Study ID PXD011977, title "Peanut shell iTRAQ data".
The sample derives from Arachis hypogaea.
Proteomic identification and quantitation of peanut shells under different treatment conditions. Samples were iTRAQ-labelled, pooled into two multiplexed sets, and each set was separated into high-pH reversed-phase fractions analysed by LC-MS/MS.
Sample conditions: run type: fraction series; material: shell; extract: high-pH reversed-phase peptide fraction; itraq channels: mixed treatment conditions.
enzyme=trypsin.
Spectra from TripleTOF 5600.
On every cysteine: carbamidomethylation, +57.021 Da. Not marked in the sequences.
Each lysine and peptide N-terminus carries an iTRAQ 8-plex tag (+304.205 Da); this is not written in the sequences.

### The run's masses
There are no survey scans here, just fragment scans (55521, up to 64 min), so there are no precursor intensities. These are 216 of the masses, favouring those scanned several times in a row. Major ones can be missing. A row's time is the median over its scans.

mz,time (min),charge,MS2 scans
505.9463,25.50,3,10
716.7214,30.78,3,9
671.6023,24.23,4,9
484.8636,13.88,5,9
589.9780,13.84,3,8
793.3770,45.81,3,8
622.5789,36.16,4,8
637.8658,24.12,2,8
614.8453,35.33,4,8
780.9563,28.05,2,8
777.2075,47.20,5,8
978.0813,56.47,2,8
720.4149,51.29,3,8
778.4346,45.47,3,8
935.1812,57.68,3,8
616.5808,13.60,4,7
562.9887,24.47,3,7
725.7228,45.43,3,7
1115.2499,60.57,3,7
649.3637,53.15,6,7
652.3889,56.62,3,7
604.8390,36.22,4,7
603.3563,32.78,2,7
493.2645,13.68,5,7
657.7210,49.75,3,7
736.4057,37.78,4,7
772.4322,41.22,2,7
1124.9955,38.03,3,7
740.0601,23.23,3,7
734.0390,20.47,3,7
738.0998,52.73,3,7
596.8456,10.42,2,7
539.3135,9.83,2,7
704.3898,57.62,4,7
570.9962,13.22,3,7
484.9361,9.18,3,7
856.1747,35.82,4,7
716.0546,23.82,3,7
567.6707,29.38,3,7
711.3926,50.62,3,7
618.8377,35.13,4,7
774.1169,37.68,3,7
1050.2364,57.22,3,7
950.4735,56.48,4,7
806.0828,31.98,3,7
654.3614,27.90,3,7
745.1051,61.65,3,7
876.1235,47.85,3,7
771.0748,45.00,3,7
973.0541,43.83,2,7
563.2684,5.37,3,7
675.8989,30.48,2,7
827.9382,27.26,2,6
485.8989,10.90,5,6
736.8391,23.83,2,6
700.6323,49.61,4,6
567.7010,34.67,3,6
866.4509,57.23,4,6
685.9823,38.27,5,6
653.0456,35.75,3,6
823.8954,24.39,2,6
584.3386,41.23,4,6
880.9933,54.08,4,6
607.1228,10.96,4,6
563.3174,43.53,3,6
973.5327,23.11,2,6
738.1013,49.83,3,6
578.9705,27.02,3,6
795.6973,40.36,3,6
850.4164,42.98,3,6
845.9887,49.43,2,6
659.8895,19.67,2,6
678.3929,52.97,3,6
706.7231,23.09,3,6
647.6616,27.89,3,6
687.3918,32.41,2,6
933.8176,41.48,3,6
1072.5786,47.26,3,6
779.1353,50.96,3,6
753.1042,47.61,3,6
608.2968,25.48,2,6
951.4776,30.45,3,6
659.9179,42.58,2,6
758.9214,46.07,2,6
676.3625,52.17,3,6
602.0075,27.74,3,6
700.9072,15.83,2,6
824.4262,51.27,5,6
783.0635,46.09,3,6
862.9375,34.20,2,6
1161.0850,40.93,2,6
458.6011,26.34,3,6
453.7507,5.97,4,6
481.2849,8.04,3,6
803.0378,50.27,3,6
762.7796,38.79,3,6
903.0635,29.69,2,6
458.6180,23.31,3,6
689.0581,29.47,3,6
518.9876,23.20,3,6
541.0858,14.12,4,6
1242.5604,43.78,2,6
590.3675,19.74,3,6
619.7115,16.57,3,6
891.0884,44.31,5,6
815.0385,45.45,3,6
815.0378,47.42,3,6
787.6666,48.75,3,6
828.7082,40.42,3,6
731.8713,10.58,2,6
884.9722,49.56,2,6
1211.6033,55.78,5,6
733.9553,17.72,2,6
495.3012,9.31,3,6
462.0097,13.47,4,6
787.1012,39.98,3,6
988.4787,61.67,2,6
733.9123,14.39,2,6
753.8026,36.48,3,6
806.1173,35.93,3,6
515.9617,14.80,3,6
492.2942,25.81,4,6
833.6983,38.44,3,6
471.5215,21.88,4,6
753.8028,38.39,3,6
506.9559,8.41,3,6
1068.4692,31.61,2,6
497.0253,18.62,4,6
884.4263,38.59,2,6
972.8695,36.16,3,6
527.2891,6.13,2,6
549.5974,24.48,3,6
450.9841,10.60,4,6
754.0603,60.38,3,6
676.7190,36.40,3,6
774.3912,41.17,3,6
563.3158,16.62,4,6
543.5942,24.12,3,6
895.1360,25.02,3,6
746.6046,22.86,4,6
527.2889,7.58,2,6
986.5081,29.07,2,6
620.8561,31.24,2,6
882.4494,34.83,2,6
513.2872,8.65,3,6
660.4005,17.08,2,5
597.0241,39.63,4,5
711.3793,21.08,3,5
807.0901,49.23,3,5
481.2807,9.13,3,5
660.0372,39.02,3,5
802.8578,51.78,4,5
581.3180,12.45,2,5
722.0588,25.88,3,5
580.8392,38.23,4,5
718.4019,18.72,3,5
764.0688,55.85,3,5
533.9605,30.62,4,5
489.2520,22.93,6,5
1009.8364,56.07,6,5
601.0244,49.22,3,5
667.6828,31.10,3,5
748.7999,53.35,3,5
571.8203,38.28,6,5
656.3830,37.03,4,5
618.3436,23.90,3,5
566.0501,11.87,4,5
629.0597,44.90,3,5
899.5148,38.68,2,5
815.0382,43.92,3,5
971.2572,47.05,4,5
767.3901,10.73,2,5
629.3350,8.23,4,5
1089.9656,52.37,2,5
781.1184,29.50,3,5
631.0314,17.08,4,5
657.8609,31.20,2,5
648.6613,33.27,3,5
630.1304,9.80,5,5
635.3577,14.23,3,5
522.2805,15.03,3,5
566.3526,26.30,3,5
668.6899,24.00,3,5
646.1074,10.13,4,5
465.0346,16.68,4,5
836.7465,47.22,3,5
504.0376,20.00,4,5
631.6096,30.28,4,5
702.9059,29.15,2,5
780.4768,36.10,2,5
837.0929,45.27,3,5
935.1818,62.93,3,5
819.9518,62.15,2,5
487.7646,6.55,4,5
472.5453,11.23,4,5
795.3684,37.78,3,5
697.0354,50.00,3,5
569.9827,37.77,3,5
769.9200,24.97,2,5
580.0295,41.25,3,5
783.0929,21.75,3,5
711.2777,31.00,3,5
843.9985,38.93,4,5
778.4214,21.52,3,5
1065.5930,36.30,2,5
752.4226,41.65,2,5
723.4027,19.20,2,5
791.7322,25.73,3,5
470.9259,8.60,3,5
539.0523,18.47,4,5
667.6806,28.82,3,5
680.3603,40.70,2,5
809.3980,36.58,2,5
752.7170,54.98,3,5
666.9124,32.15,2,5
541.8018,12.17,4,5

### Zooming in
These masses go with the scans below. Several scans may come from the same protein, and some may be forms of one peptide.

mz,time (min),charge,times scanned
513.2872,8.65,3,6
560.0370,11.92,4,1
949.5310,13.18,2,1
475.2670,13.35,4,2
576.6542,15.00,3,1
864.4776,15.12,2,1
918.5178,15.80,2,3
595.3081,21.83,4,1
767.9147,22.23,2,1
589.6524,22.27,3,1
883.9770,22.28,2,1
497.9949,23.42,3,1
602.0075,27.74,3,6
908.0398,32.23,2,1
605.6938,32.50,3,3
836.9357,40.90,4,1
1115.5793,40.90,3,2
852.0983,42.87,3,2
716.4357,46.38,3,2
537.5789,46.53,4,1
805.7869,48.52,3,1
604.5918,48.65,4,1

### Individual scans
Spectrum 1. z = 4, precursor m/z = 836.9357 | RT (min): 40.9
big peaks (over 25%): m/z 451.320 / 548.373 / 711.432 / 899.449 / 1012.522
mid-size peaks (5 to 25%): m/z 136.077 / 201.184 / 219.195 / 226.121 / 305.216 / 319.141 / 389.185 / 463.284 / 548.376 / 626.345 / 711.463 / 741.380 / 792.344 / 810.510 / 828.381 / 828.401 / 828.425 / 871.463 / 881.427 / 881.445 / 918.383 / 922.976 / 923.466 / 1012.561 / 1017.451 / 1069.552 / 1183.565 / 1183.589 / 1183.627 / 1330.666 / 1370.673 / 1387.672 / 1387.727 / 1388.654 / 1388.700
Possible identities: {"GTYDSAIGNFGIPQYGGSMAGSVVYPK": "99%"}
Source protein: EGF-like domain-containing protein (Ahy_A09g042227, A0A445BF67)
Fragment annotation:
- y2, 548.37
- b6, 899.45
- b7, 1012.52
- y3, 711.43
- y1, 451.32
- int(PQ), 226.12
- y4, 810.51
- b10, 1330.67
- b4, 741.38
- b11, 1387.67
- imm. Y, 136.08
- b9, 1183.59
- b8, 1069.55
- y15++, 922.98
- b11-NH3, 1370.67
- b5, 828.40
- int(PQY), 389.19
- b3, 626.35
- b2, 463.28
- b6-H2O, 881.43
- tag ion, 305.22
- int(GNF), 319.14

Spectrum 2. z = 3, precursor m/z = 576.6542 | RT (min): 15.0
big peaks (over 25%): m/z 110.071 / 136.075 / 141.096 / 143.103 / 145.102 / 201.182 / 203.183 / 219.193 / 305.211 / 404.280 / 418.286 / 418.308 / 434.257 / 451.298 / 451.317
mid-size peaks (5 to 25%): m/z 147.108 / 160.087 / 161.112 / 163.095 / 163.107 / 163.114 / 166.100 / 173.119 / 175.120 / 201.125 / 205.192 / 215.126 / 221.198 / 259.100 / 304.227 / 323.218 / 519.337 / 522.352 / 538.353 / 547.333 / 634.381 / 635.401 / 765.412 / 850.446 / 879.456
Possible identities: {"ISEMNVDPSK": "90%"}
Source protein: Serine/threonine-protein phosphatase 2A 55 kDa regulatory subunit B (Ahy_B08g094403, A0A444Y923)
Fragment annotation:
- y1, 451.32
- tag ion, 305.21
- y3, 635.40
- b3, 634.38
- b4, 765.41
- y2, 538.35
- b5, 879.46

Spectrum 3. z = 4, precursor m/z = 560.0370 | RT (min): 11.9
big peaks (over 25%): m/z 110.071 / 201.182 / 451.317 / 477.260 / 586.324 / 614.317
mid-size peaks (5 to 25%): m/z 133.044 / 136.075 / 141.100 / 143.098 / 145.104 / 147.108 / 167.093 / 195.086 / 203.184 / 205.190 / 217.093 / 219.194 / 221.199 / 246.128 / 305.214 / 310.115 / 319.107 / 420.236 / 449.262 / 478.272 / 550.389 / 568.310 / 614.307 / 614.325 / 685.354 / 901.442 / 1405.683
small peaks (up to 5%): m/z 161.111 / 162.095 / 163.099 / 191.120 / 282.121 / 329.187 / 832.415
Possible identities: {"N(+0.98)GHAFSACLDDGHVK": "99%"}
Source protein: EGF-like domain-containing protein (Ahy_A09g042227, A0A445BF67)
Fragment annotation:
- imm. H, 110.07
- b2, 477.26
- b3, 614.32
- y1, 451.32
- a3, 586.32
- y2, 550.39
- b4, 685.35
- b1, 420.24
- imm. C(cam), 133.04
- a2, 449.26
- b6-H2O, 901.44
- int(GH), 195.09
- int(GH-CO), 167.09
- int(DGH), 310.12
- int(SAC), 319.11
- y10, 1405.68
- b5, 832.42

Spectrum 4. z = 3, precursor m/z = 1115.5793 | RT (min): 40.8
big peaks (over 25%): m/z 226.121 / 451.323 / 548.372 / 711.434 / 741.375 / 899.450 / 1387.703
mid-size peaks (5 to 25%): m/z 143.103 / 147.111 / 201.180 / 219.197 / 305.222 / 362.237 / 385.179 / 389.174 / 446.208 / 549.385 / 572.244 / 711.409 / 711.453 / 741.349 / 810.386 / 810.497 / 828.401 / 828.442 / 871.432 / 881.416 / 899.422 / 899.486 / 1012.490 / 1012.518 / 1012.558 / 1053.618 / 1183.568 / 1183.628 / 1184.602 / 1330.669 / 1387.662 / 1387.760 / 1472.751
The same neutral mass as scan 1, in a different charge state and at about the same time. The peaks in common include that scan's b7, b9, b10, b11, y1, y2, y3 and y4.
Possible identities: {"GTYDSAIGNFGIPQYGGSMAGSVVYPK": "99%"}
Source protein: EGF-like domain-containing protein (Ahy_A09g042227, A0A445BF67)
Fragment annotation:
- y2, 548.37
- b6, 899.45
- y1, 451.32
- b4, 741.38
- y3, 711.43
- y4, 810.50
- b5, 828.40
- b11, 1387.66
- b9, 1183.57
- b6-H2O, 881.42
- b1, 362.24
- b5-H2O, 810.39
- b10, 1330.67
- y7, 1053.62
- b7, 1012.52

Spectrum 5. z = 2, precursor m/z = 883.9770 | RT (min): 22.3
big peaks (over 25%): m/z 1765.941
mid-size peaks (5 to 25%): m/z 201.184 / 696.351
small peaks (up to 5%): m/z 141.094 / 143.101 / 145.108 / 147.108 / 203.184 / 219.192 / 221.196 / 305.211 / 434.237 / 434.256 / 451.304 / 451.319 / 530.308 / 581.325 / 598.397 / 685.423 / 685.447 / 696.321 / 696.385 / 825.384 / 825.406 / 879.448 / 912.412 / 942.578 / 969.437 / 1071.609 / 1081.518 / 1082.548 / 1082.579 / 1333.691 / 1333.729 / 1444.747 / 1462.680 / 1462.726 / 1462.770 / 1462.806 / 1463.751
Possible identities: {"EFDESGISFK": "99%"}
Source protein: EGF-like domain-containing protein (Ahy_A09g042227, A0A445BF67)
Fragment annotation:
- b3, 696.35
- b1, 434.26
- y1, 451.32
- b6, 969.44
- y9, 1333.69
- tag ion, 305.21
- y3, 685.42
- b7, 1082.55
- y7, 1071.61
- y2, 598.40
- b5, 912.41
- b2, 581.33
- b4, 825.38

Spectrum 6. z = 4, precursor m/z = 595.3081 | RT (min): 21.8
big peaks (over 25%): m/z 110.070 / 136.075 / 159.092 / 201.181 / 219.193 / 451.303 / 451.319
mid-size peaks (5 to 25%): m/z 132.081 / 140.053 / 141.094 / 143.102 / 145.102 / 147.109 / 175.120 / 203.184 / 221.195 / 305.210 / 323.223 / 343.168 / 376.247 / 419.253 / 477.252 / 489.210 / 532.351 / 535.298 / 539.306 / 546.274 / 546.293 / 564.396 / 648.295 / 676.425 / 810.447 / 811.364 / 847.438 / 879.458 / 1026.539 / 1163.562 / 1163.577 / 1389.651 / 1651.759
Possible identities: {"TEFQSHEPEFDYLK": "90%"}
Source protein: Serine/threonine-protein phosphatase 2A 55 kDa regulatory subunit B (Ahy_B08g094403, A0A444Y923)
Fragment annotation:
- y1, 451.32
- imm. Y, 136.08
- imm. H, 110.07
- b11, 1651.76
- b2, 535.30
- b5-H2O, 879.46
- b7, 1163.56
- tag ion, 305.21
- y2, 564.40
- b9, 1389.65

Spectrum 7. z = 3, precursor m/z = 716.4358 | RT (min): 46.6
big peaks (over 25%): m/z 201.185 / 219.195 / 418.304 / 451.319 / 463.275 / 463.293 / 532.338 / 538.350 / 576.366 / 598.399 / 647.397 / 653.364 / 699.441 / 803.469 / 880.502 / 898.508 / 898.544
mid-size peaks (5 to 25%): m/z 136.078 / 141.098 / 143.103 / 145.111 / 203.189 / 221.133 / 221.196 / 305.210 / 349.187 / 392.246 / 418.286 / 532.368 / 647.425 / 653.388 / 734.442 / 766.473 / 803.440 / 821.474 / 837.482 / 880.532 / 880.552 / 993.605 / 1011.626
Possible identities: {"LNPPATIVSIALDSK": "99%"}
Source protein: Peptidase S9 prolyl oligopeptidase catalytic domain-containing protein (Ahy_B01g052352, A0A445AP73)
Fragment annotation:
- b2, 532.34
- y1, 451.32
- y2, 538.35
- b1, 418.30
- b6, 898.54
- y5, 837.48
- y3, 653.39
- b6-H2O, 880.53
- y4, 766.47
- b7-H2O, 993.61
- b7, 1011.63

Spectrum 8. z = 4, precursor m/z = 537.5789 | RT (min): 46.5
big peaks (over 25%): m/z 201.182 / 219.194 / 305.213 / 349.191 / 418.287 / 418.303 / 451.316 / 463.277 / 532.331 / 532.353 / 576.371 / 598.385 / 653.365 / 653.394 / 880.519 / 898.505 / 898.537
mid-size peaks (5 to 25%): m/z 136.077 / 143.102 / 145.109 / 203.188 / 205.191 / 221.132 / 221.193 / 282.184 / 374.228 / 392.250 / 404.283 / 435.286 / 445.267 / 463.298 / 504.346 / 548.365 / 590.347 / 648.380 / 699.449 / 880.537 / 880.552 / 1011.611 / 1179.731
Same neutral mass as scan 7, at another charge and at about the same time. Recurring here: scan 7's b1, b2, b6, b7 and y1.
Possible identities: {"LNPPATIVSIALDSK": "90%"}
Source protein: Peptidase S9 prolyl oligopeptidase catalytic domain-containing protein (Ahy_B01g052352, A0A445AP73)
Fragment annotation:
- y1, 451.32
- b2, 532.33
- tag ion, 305.21
- y3, 653.37
- b6-H2O, 880.52
- b1, 418.30
- b6, 898.54
- b7, 1011.61
- a2, 504.35

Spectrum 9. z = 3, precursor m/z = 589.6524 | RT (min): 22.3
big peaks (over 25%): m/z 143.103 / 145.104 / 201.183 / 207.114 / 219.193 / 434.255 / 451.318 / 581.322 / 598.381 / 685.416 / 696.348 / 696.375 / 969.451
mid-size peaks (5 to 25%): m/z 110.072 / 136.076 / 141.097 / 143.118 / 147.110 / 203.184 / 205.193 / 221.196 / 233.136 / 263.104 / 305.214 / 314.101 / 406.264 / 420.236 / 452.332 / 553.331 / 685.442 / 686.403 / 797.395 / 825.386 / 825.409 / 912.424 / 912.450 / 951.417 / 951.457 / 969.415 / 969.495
The same neutral mass as scan 5, at another charge and at about the same time. The peaks in common include that scan's b1, b2, b3, b4, b5, b6, y1 and y3.
Possible identities: {"EFDESGISFK": "99%"}
Source protein: EGF-like domain-containing protein (Ahy_A09g042227, A0A445BF67)
Fragment annotation:
- b1, 434.26
- y1, 451.32
- b6, 969.45
- b3, 696.35
- y3, 685.42
- y2, 598.38
- b2, 581.32
- b4, 825.39
- tag ion, 305.21
- b5, 912.42
- a2, 553.33
- a4, 797.40
- a1, 406.26

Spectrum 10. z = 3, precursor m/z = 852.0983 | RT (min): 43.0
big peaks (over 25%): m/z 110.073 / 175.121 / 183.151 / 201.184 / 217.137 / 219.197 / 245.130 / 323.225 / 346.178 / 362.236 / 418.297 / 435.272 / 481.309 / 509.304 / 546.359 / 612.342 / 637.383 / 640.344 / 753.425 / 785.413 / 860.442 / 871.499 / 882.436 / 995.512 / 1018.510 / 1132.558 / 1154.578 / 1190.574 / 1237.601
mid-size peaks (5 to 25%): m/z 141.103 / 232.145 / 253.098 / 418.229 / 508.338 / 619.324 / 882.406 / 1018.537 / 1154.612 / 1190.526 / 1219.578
Possible identities: {"GFMIQTGDPLGDGTGGQSIWGR": "90%"}
Source protein: peptidylprolyl isomerase (Ahy_A01g004005, A0A445EUW6)
Fragment annotation:
- b3, 640.34
- b2, 509.30
- b4, 753.43
- b1, 362.24
- a2, 481.31
- y12, 1190.57
- b8, 1154.58
- y7-H2O, 785.41
- y10, 1018.51
- y8, 860.44
- y1, 175.12
- a3, 612.34
- y2, 232.15

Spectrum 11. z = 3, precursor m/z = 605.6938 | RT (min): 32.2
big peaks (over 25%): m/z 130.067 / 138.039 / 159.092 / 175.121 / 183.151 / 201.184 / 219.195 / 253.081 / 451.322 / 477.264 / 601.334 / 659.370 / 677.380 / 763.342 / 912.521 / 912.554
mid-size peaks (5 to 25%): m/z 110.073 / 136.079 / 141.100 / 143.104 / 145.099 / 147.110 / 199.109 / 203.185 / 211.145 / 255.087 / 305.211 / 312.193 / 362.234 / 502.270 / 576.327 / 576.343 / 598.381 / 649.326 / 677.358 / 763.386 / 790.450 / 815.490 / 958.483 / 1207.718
Possible identities: {"GDVTILPTLVVNNR": "99%"}
Source protein: EGF-like domain-containing protein (Ahy_A09g042227, A0A445BF67)
Fragment annotation:
- b2, 477.26
- b4-H2O, 659.37
- b4, 677.38
- y8, 912.52
- y5, 601.33
- y1, 175.12
- b3, 576.33
- tag ion, 305.21
- b5, 790.45
- b1, 362.23
- y4, 502.27
- int(LPT), 312.19

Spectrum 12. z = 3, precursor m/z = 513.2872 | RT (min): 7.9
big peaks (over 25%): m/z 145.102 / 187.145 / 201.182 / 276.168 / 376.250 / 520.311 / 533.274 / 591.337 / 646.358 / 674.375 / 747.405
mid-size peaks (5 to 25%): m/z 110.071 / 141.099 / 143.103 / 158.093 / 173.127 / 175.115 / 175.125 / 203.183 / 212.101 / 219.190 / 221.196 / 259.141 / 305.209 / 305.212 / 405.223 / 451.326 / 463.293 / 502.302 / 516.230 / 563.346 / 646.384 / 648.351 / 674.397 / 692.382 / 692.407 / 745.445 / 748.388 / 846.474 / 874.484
Possible identities: {"ASGATVTIQETR": "98%"}
Source protein: K Homology domain-containing protein (Ahy_A06g027533, A0A445CP08)
Fragment annotation:
- y6, 747.41
- y4, 533.27
- b4, 591.34
- b1, 376.25
- y2, 276.17
- b3, 520.31
- b5-H2O, 674.38
- y5, 646.36
- b5, 692.38
- a4, 563.35
- y7, 846.47
- y1-NH3, 158.09
- y2-NH3, 259.14
- b3-H2O, 502.30
- b7-H2O, 874.48
- b2, 463.29

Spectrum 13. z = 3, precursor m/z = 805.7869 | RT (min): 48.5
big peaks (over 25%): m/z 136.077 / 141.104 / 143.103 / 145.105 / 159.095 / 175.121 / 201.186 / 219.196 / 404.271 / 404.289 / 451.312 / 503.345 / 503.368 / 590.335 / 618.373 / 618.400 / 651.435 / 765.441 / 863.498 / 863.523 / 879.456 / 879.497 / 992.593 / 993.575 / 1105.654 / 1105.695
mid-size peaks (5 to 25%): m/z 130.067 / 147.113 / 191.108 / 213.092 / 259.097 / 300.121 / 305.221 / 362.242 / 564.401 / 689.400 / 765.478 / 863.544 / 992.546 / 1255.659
Possible identities: {"VVN(+0.98)FNIIWSSSPDSLK": "99%"}
Source protein: Peptidase S9 prolyl oligopeptidase catalytic domain-containing protein (Ahy_B01g052352, A0A445AP73)
Fragment annotation:
- b5, 879.50
- y1, 451.31
- b3, 618.37
- b1, 404.29
- b2, 503.35
- y3, 651.44
- y5, 863.52
- b4, 765.44
- b7, 1105.65
- int(SPD), 300.12
- y2, 564.40

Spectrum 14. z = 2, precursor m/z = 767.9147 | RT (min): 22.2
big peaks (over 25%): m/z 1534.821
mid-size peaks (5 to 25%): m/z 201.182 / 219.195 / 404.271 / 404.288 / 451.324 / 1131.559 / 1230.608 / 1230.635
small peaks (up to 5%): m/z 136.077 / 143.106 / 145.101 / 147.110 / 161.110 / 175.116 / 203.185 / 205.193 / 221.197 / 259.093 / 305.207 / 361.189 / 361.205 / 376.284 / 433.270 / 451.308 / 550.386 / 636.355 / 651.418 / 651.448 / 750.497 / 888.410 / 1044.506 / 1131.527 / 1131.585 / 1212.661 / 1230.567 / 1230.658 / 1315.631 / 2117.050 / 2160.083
Possible identities: {"VSTGSYSNLFR": "90%"}
Source protein: a variant or close relative of Serine/threonine-protein phosphatase 2A 55 kDa regulatory subunit B (Ahy_B08g094403, A0A444Y923)
Fragment annotation:
- b1, 404.29
- y1, 175.12
- y10, 1131.53
- a1, 376.28
- imm. Y, 136.08
- y5, 636.36
- y9, 1044.51

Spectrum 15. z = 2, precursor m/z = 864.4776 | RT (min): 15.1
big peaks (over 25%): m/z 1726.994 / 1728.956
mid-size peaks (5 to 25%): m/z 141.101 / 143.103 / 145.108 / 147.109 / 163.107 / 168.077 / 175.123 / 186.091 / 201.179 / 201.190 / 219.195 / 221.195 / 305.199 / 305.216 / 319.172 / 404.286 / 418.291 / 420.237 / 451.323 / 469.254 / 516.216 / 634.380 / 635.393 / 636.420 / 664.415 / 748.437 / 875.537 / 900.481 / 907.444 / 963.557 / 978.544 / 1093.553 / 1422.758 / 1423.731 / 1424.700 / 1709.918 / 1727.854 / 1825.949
The same neutral mass as scan 2, in a different charge state and at about the same time. The peaks in common include that scan's b3, y1 and y3.
Possible identities: {"ISEMNVDPSK": "99%"}
Source protein: Serine/threonine-protein phosphatase 2A 55 kDa regulatory subunit B (Ahy_B08g094403, A0A444Y923)
Fragment annotation:
- y1, 451.32
- y3, 635.39
- b7, 1093.55
- b1, 418.29
- tag ion, 305.22
- b6, 978.54
- b3, 634.38
- y6, 963.56

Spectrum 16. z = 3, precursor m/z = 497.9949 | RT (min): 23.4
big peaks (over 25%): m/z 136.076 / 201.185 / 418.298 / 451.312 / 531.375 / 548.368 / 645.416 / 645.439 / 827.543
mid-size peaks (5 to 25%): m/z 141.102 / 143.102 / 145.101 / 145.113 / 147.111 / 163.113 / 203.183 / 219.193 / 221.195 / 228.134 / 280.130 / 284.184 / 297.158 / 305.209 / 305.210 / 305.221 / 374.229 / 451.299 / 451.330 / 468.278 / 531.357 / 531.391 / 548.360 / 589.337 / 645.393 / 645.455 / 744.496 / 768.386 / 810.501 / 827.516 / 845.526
Possible identities: {"ILNVTVPK": "99%"}
Source protein: peptidylprolyl isomerase (Ahy_A01g004005, A0A445EUW6)
Fragment annotation:
- y2, 548.37
- b1, 418.30
- b3, 645.42
- y1, 451.31
- b2, 531.38
- tag ion, 305.21
- b4, 744.50
- b5-H2O, 827.52
- b5, 845.53
- int(LN), 228.13

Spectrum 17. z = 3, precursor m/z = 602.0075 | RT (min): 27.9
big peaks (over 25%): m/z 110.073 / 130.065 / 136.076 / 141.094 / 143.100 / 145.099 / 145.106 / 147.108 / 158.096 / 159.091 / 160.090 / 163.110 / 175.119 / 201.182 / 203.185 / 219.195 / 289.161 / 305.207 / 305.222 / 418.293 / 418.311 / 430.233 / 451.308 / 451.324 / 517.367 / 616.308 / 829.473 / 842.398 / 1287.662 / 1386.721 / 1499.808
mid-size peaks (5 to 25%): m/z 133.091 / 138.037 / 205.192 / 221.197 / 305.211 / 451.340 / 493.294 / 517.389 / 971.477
Possible identities: {"LVWLESRPTEGGR": "90%"}
Source protein: Peptidase S9 prolyl oligopeptidase catalytic domain-containing protein (Ahy_B01g052352, A0A445AP73)
Fragment annotation:
- b1, 418.29
- imm. W, 159.09
- y6, 616.31
- y1, 175.12
- y3, 289.16
- b2, 517.37
- y12, 1386.72
- y8-NH3, 842.40
- y11, 1287.66
- tag ion, 305.21

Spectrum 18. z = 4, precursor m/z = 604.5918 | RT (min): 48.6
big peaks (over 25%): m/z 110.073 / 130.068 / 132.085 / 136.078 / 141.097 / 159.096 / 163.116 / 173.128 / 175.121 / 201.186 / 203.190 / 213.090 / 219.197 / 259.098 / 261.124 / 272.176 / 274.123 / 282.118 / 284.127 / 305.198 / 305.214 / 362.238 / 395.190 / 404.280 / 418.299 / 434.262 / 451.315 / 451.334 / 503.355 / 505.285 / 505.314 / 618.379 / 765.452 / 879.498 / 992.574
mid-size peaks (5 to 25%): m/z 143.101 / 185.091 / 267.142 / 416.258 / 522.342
Same neutral mass as scan 13, at another charge and at about the same time. Shared peaks include that scan's b1, b2, b3, b4, b5 and y1.
Possible identities: {"VVN(+0.98)FNIIWSSSPDSLK": "85%", "none of these": "15%"}
Source protein: Peptidase S9 prolyl oligopeptidase catalytic domain-containing protein (Ahy_B01g052352, A0A445AP73)
Fragment annotation:
- y1, 451.32
- b1, 404.28
- b5, 879.50
- b3, 618.38
- b2, 503.36
- tag ion, 305.21
- b6, 992.57
- b4, 765.45

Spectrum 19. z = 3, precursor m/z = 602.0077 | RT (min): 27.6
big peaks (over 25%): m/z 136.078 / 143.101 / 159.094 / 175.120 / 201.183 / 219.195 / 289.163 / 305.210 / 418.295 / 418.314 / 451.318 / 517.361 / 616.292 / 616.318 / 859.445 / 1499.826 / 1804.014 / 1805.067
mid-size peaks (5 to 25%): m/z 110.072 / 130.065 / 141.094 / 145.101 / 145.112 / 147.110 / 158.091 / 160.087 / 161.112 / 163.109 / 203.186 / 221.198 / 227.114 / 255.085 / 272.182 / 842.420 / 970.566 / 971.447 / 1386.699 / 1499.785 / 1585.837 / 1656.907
The same precursor as scan 17 and at about the same time. Shared peaks include that scan's b1, b2, y1, y3 and y12.
Possible identities: {"LVWLESRPTEGGR": "90%"}
Source protein: Peptidase S9 prolyl oligopeptidase catalytic domain-containing protein (Ahy_B01g052352, A0A445AP73)
Fragment annotation:
- imm. W, 159.09
- b1, 418.30
- y1, 175.12
- y3, 289.16
- y8, 859.45
- b2, 517.36
- tag ion, 305.21
- y9-NH3, 971.45
- y8-NH3, 842.42
- y12, 1386.70
- y1-NH3, 158.09

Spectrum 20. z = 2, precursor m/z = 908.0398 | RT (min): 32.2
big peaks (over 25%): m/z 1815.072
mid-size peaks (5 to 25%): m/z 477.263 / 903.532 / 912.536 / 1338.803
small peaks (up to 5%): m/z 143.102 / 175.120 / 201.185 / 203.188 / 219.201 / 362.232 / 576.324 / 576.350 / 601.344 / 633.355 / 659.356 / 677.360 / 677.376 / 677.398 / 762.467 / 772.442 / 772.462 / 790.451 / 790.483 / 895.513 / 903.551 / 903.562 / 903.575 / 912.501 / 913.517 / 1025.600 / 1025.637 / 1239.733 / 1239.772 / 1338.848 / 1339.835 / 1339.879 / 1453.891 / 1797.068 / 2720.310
The same neutral mass as scan 11, at another charge and at about the same time. Recurring here: scan 11's b1, b2, b3, b4, b5, y1, y5 and y8.
Possible identities: {"GDVTILPTLVVNNR": "99%"}
Source protein: EGF-like domain-containing protein (Ahy_A09g042227, A0A445BF67)
Fragment annotation:
- b2, 477.26
- y8, 912.54
- y12, 1338.80
- y9, 1025.60
- b3, 576.32
- y11, 1239.73
- b4, 677.38
- b5, 790.45
- b1, 362.23
- y1, 175.12
- b6, 903.55
- y8-NH3, 895.51
- a5, 762.47
- y5, 601.34
- b4-H2O, 659.36
- b5-H2O, 772.44

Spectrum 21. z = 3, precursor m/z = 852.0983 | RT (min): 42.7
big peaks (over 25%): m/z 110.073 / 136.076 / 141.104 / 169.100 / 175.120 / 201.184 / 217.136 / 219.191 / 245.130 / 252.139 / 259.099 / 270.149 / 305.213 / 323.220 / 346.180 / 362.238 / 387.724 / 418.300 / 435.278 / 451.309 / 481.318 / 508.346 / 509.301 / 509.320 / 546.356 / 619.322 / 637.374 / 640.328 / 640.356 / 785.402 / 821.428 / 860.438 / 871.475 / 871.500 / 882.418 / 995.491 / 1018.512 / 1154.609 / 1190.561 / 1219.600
Same precursor as scan 10 and at about the same time. Shared peaks include scan 10's b1, b2, y1, y8, y10 and y12.
Possible identities: {"GFMIQTGDPLGDGTGGQSIWGR": "90%"}
Source protein: peptidylprolyl isomerase (Ahy_A01g004005, A0A445EUW6)
Fragment annotation:
- b2, 509.30
- b1, 362.24
- tag ion, 305.21
- y10, 1018.51
- y8, 860.44
- y7-H2O, 785.40
- y12, 1190.56
- y1, 175.12

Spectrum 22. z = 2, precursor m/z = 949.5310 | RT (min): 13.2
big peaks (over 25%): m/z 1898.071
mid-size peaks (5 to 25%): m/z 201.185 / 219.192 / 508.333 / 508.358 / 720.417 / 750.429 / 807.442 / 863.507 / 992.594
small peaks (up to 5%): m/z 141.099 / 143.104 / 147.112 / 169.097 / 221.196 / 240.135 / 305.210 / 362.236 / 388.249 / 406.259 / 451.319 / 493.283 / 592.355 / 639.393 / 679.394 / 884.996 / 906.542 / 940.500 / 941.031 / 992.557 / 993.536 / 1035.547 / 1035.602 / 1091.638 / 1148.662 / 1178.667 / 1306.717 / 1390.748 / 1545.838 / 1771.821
Possible identities: {"TSVSAIEVSPDGK": "90%"}
Source protein: peptidylprolyl isomerase (Ahy_A01g004005, A0A445EUW6)
Fragment annotation:
- precursor, 1898.07
- y4, 720.42
- b6, 863.51
- y2, 508.33
- b5, 750.43
- y5, 807.44
- b8, 1091.64
- b4, 679.39
- b11, 1390.75
- b7, 992.56
- b3, 592.36
- b1, 406.26
- y7, 1035.55
- precursor-NH3++, 941.03
- y1, 451.32
- tag ion, 305.21
- y8, 1148.66
- b2, 493.28
- b9, 1178.67
- y10, 1306.72

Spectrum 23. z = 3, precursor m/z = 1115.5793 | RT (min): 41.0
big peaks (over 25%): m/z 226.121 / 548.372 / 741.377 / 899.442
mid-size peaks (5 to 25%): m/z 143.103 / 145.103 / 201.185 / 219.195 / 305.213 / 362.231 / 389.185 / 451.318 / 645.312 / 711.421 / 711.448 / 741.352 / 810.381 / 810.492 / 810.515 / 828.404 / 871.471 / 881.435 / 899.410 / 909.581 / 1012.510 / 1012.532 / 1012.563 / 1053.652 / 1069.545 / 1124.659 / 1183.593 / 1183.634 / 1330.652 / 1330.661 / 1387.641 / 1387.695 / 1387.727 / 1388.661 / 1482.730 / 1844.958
Same precursor as scan 4 and at about the same time. Shared peaks include that scan's b6, b7, b9, b10, y1, y2, y3 and y4.
Possible identities: {"GTYDSAIGNFGIPQYGGSMAGSVVYPK": "99%"}
Source protein: EGF-like domain-containing protein (Ahy_A09g042227, A0A445BF67)
Fragment annotation:
- y2, 548.37
- b6, 899.44
- int(PQ), 226.12
- b4, 741.38
- y3, 711.42
- y1, 451.32
- b5, 828.40
- b11, 1387.70
- b7, 1012.53
- b6-H2O, 881.44
- y4, 810.49
- y15, 1844.96
- b10, 1330.66
- b9, 1183.59
- b8, 1069.55
- int(PQY), 389.19
- b1, 362.23
- tag ion, 305.21
- y5, 909.58
- b5-H2O, 810.38
- y8, 1124.66
- b12-H2O, 1482.73

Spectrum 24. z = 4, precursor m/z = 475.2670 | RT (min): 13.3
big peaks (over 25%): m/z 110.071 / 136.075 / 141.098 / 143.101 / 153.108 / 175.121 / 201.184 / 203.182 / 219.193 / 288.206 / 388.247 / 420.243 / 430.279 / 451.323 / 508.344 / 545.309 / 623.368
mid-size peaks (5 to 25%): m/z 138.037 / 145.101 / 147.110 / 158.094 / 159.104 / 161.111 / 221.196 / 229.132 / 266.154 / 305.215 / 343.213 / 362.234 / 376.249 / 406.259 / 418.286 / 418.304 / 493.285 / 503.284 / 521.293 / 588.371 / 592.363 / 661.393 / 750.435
Same neutral mass as scan 22, in a different charge state and at about the same time. Shared peaks include that scan's b1, b2, b3, b5, y1 and y2.
Possible identities: {"TSVSAIEVSPDGK": "90%"}
Source protein: peptidylprolyl isomerase (Ahy_A01g004005, A0A445EUW6)
Fragment annotation:
- y1, 451.32
- y2, 508.34
- y3, 623.37
- b2, 493.29
- tag ion, 305.22
- b5, 750.44
- b3, 592.36
- b4-H2O, 661.39
- b1, 406.26

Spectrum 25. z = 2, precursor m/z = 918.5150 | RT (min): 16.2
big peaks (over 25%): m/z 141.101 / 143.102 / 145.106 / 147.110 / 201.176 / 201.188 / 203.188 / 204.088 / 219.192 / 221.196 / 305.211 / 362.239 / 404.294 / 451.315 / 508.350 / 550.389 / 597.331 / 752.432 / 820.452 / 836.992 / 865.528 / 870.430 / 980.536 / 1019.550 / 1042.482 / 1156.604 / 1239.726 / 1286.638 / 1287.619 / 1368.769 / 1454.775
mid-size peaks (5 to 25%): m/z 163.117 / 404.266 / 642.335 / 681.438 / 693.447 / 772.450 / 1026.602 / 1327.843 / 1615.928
Possible identities: {"YEGTDTAIMVK": "90%"}
Source protein: 5-oxoprolinase (Ahy_A02g008171, A0A445EEG1)
Fragment annotation:
- y1, 451.32
- y10, 1368.77
- b5, 870.43
- y2, 550.39
- b7, 1042.48
- b2, 597.33
- y9, 1239.73
- b9, 1286.64
- y3, 681.44

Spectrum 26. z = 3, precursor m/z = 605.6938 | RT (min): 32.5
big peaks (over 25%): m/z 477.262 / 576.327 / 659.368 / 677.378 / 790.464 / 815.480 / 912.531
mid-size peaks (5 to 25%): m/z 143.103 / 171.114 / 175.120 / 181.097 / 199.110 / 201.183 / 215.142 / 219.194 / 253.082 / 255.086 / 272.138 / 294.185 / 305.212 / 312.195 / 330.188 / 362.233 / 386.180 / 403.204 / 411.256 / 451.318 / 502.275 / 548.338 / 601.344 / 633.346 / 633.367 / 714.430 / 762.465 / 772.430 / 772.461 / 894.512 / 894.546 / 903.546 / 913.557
Same precursor as scan 11 and at about the same time. Recurring here: scan 11's b2, b3, b4, b5, y1, y4, y5 and y8.
Possible identities: {"GDVTILPTLVVNNR": "99%"}
Source protein: EGF-like domain-containing protein (Ahy_A09g042227, A0A445BF67)
Fragment annotation:
- b2, 477.26
- y8, 912.53
- b4-H2O, 659.37
- b4, 677.38
- b3, 576.33
- b5, 790.46
- y7, 815.48
- y5, 601.34
- y4, 502.28
- y6, 714.43
- int(PT-H2O), 181.10
- int(LPT), 312.20
- y1, 175.12
- int(PT-CO), 171.11
- int(PT), 199.11
- b1, 362.23
- b5-H2O, 772.46
- y8-H2O, 894.51
- y2-NH3, 272.14
- y3-NH3, 386.18
- tag ion, 305.21
- int(TI), 215.14
- b6, 903.55
- y3, 403.20
- a5, 762.47
- a3, 548.34

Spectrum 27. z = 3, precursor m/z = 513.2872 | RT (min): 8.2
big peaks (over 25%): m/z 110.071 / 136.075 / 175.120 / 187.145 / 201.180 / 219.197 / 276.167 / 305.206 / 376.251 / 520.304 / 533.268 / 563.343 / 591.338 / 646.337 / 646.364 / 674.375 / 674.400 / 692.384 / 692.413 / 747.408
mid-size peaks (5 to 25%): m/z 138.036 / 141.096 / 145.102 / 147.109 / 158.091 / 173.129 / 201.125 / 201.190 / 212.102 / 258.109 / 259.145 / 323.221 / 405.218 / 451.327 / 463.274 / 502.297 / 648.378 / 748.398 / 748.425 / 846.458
Same precursor as scan 12 and at about the same time. Shared peaks include that scan's b3, b4, b5, y2, y4, y5, y6 and y7.
Possible identities: {"ASGATVTIQETR": "95%"}
Source protein: K Homology domain-containing protein (Ahy_A06g027533, A0A445CP08)
Fragment annotation:
- y6, 747.41
- y4, 533.27
- b1, 376.25
- b3, 520.30
- y2, 276.17
- b4, 591.34
- b5-H2O, 674.38
- y5, 646.36
- y1, 175.12
- b5, 692.38
- a4, 563.34
- int(TV-CO), 173.13
- int(QE), 258.11
- b2, 463.27
- y7, 846.46
- y1-NH3, 158.09
- b3-H2O, 502.30
- int(TV), 201.13
- y2-NH3, 259.15

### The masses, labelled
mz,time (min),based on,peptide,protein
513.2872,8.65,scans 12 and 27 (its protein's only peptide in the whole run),ASGATVTIQETR,K Homology domain-containing protein (A0A445CP08) (rests on one peptide)
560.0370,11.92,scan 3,N(+0.98)GHAFSACLDDGHVK,EGF-like domain-containing protein (A0A445BF67)
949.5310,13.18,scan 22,TSVSAIEVSPDGK,peptidylprolyl isomerase (A0A445EUW6)
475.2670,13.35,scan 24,TSVSAIEVSPDGK,peptidylprolyl isomerase (A0A445EUW6)
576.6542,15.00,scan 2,ISEMNVDPSK,Serine/threonine-protein phosphatase 2A 55 kDa regulatory subunit B (A0A444Y923)
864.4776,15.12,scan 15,ISEMNVDPSK,Serine/threonine-protein phosphatase 2A 55 kDa regulatory subunit B (A0A444Y923)
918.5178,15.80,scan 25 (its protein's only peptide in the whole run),YEGTDTAIMVK,5-oxoprolinase (A0A445EEG1) (rests on one peptide)
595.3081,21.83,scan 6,TEFQSHEPEFDYLK,Serine/threonine-protein phosphatase 2A 55 kDa regulatory subunit B (A0A444Y923)
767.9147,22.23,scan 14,VSTGSYSNLFR,a variant or close relative of Serine/threonine-protein phosphatase 2A 55 kDa regulatory subunit B (A0A444Y923)
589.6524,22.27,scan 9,EFDESGISFK,EGF-like domain-containing protein (A0A445BF67)
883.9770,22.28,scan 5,EFDESGISFK,EGF-like domain-containing protein (A0A445BF67)
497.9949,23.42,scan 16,ILNVTVPK,peptidylprolyl isomerase (A0A445EUW6)
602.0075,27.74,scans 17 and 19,LVWLESRPTEGGR,Peptidase S9 prolyl oligopeptidase catalytic domain-containing protein (A0A445AP73)
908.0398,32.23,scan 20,GDVTILPTLVVNNR,EGF-like domain-containing protein (A0A445BF67)
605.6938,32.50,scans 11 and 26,GDVTILPTLVVNNR,EGF-like domain-containing protein (A0A445BF67)
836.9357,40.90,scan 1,GTYDSAIGNFGIPQYGGSMAGSVVYPK,EGF-like domain-containing protein (A0A445BF67)
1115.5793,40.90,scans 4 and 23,GTYDSAIGNFGIPQYGGSMAGSVVYPK,EGF-like domain-containing protein (A0A445BF67)
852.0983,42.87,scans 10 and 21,GFMIQTGDPLGDGTGGQSIWGR,peptidylprolyl isomerase (A0A445EUW6)
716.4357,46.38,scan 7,LNPPATIVSIALDSK,Peptidase S9 prolyl oligopeptidase catalytic domain-containing protein (A0A445AP73)
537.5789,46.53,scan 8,LNPPATIVSIALDSK,Peptidase S9 prolyl oligopeptidase catalytic domain-containing protein (A0A445AP73)
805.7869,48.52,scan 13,VVN(+0.98)FNIIWSSSPDSLK,Peptidase S9 prolyl oligopeptidase catalytic domain-containing protein (A0A445AP73)
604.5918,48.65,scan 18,VVN(+0.98)FNIIWSSSPDSLK,Peptidase S9 prolyl oligopeptidase catalytic domain-containing protein (A0A445AP73)

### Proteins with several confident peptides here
- Scans 1, 3, 4, 5, 9, 11, 20, 23 and 26: 4 peptides of EGF-like domain-containing protein (Ahy_A09g042227, A0A445BF67). These scans cover residues 45-71, 79-88, 371-384 and 509-523 of its 652 residues.
- Scans 2, 6, 14 and 15: 3 peptides of Serine/threonine-protein phosphatase 2A 55 kDa regulatory subunit B (Ahy_B08g094403, A0A444Y923) or of its close relatives.
- Scans 7, 8, 13, 17, 18 and 19: 3 peptides of Peptidase S9 prolyl oligopeptidase catalytic domain-containing protein (Ahy_B01g052352, A0A445AP73). These scans cover residues 43-55, 158-172 and 380-395 of its 675 residues.
- Scans 10, 16, 21, 22 and 24: 3 peptides of peptidylprolyl isomerase (Ahy_A01g004005, A0A445EUW6). These scans cover residues 246-258, 450-471 and 550-557 of its 558 residues.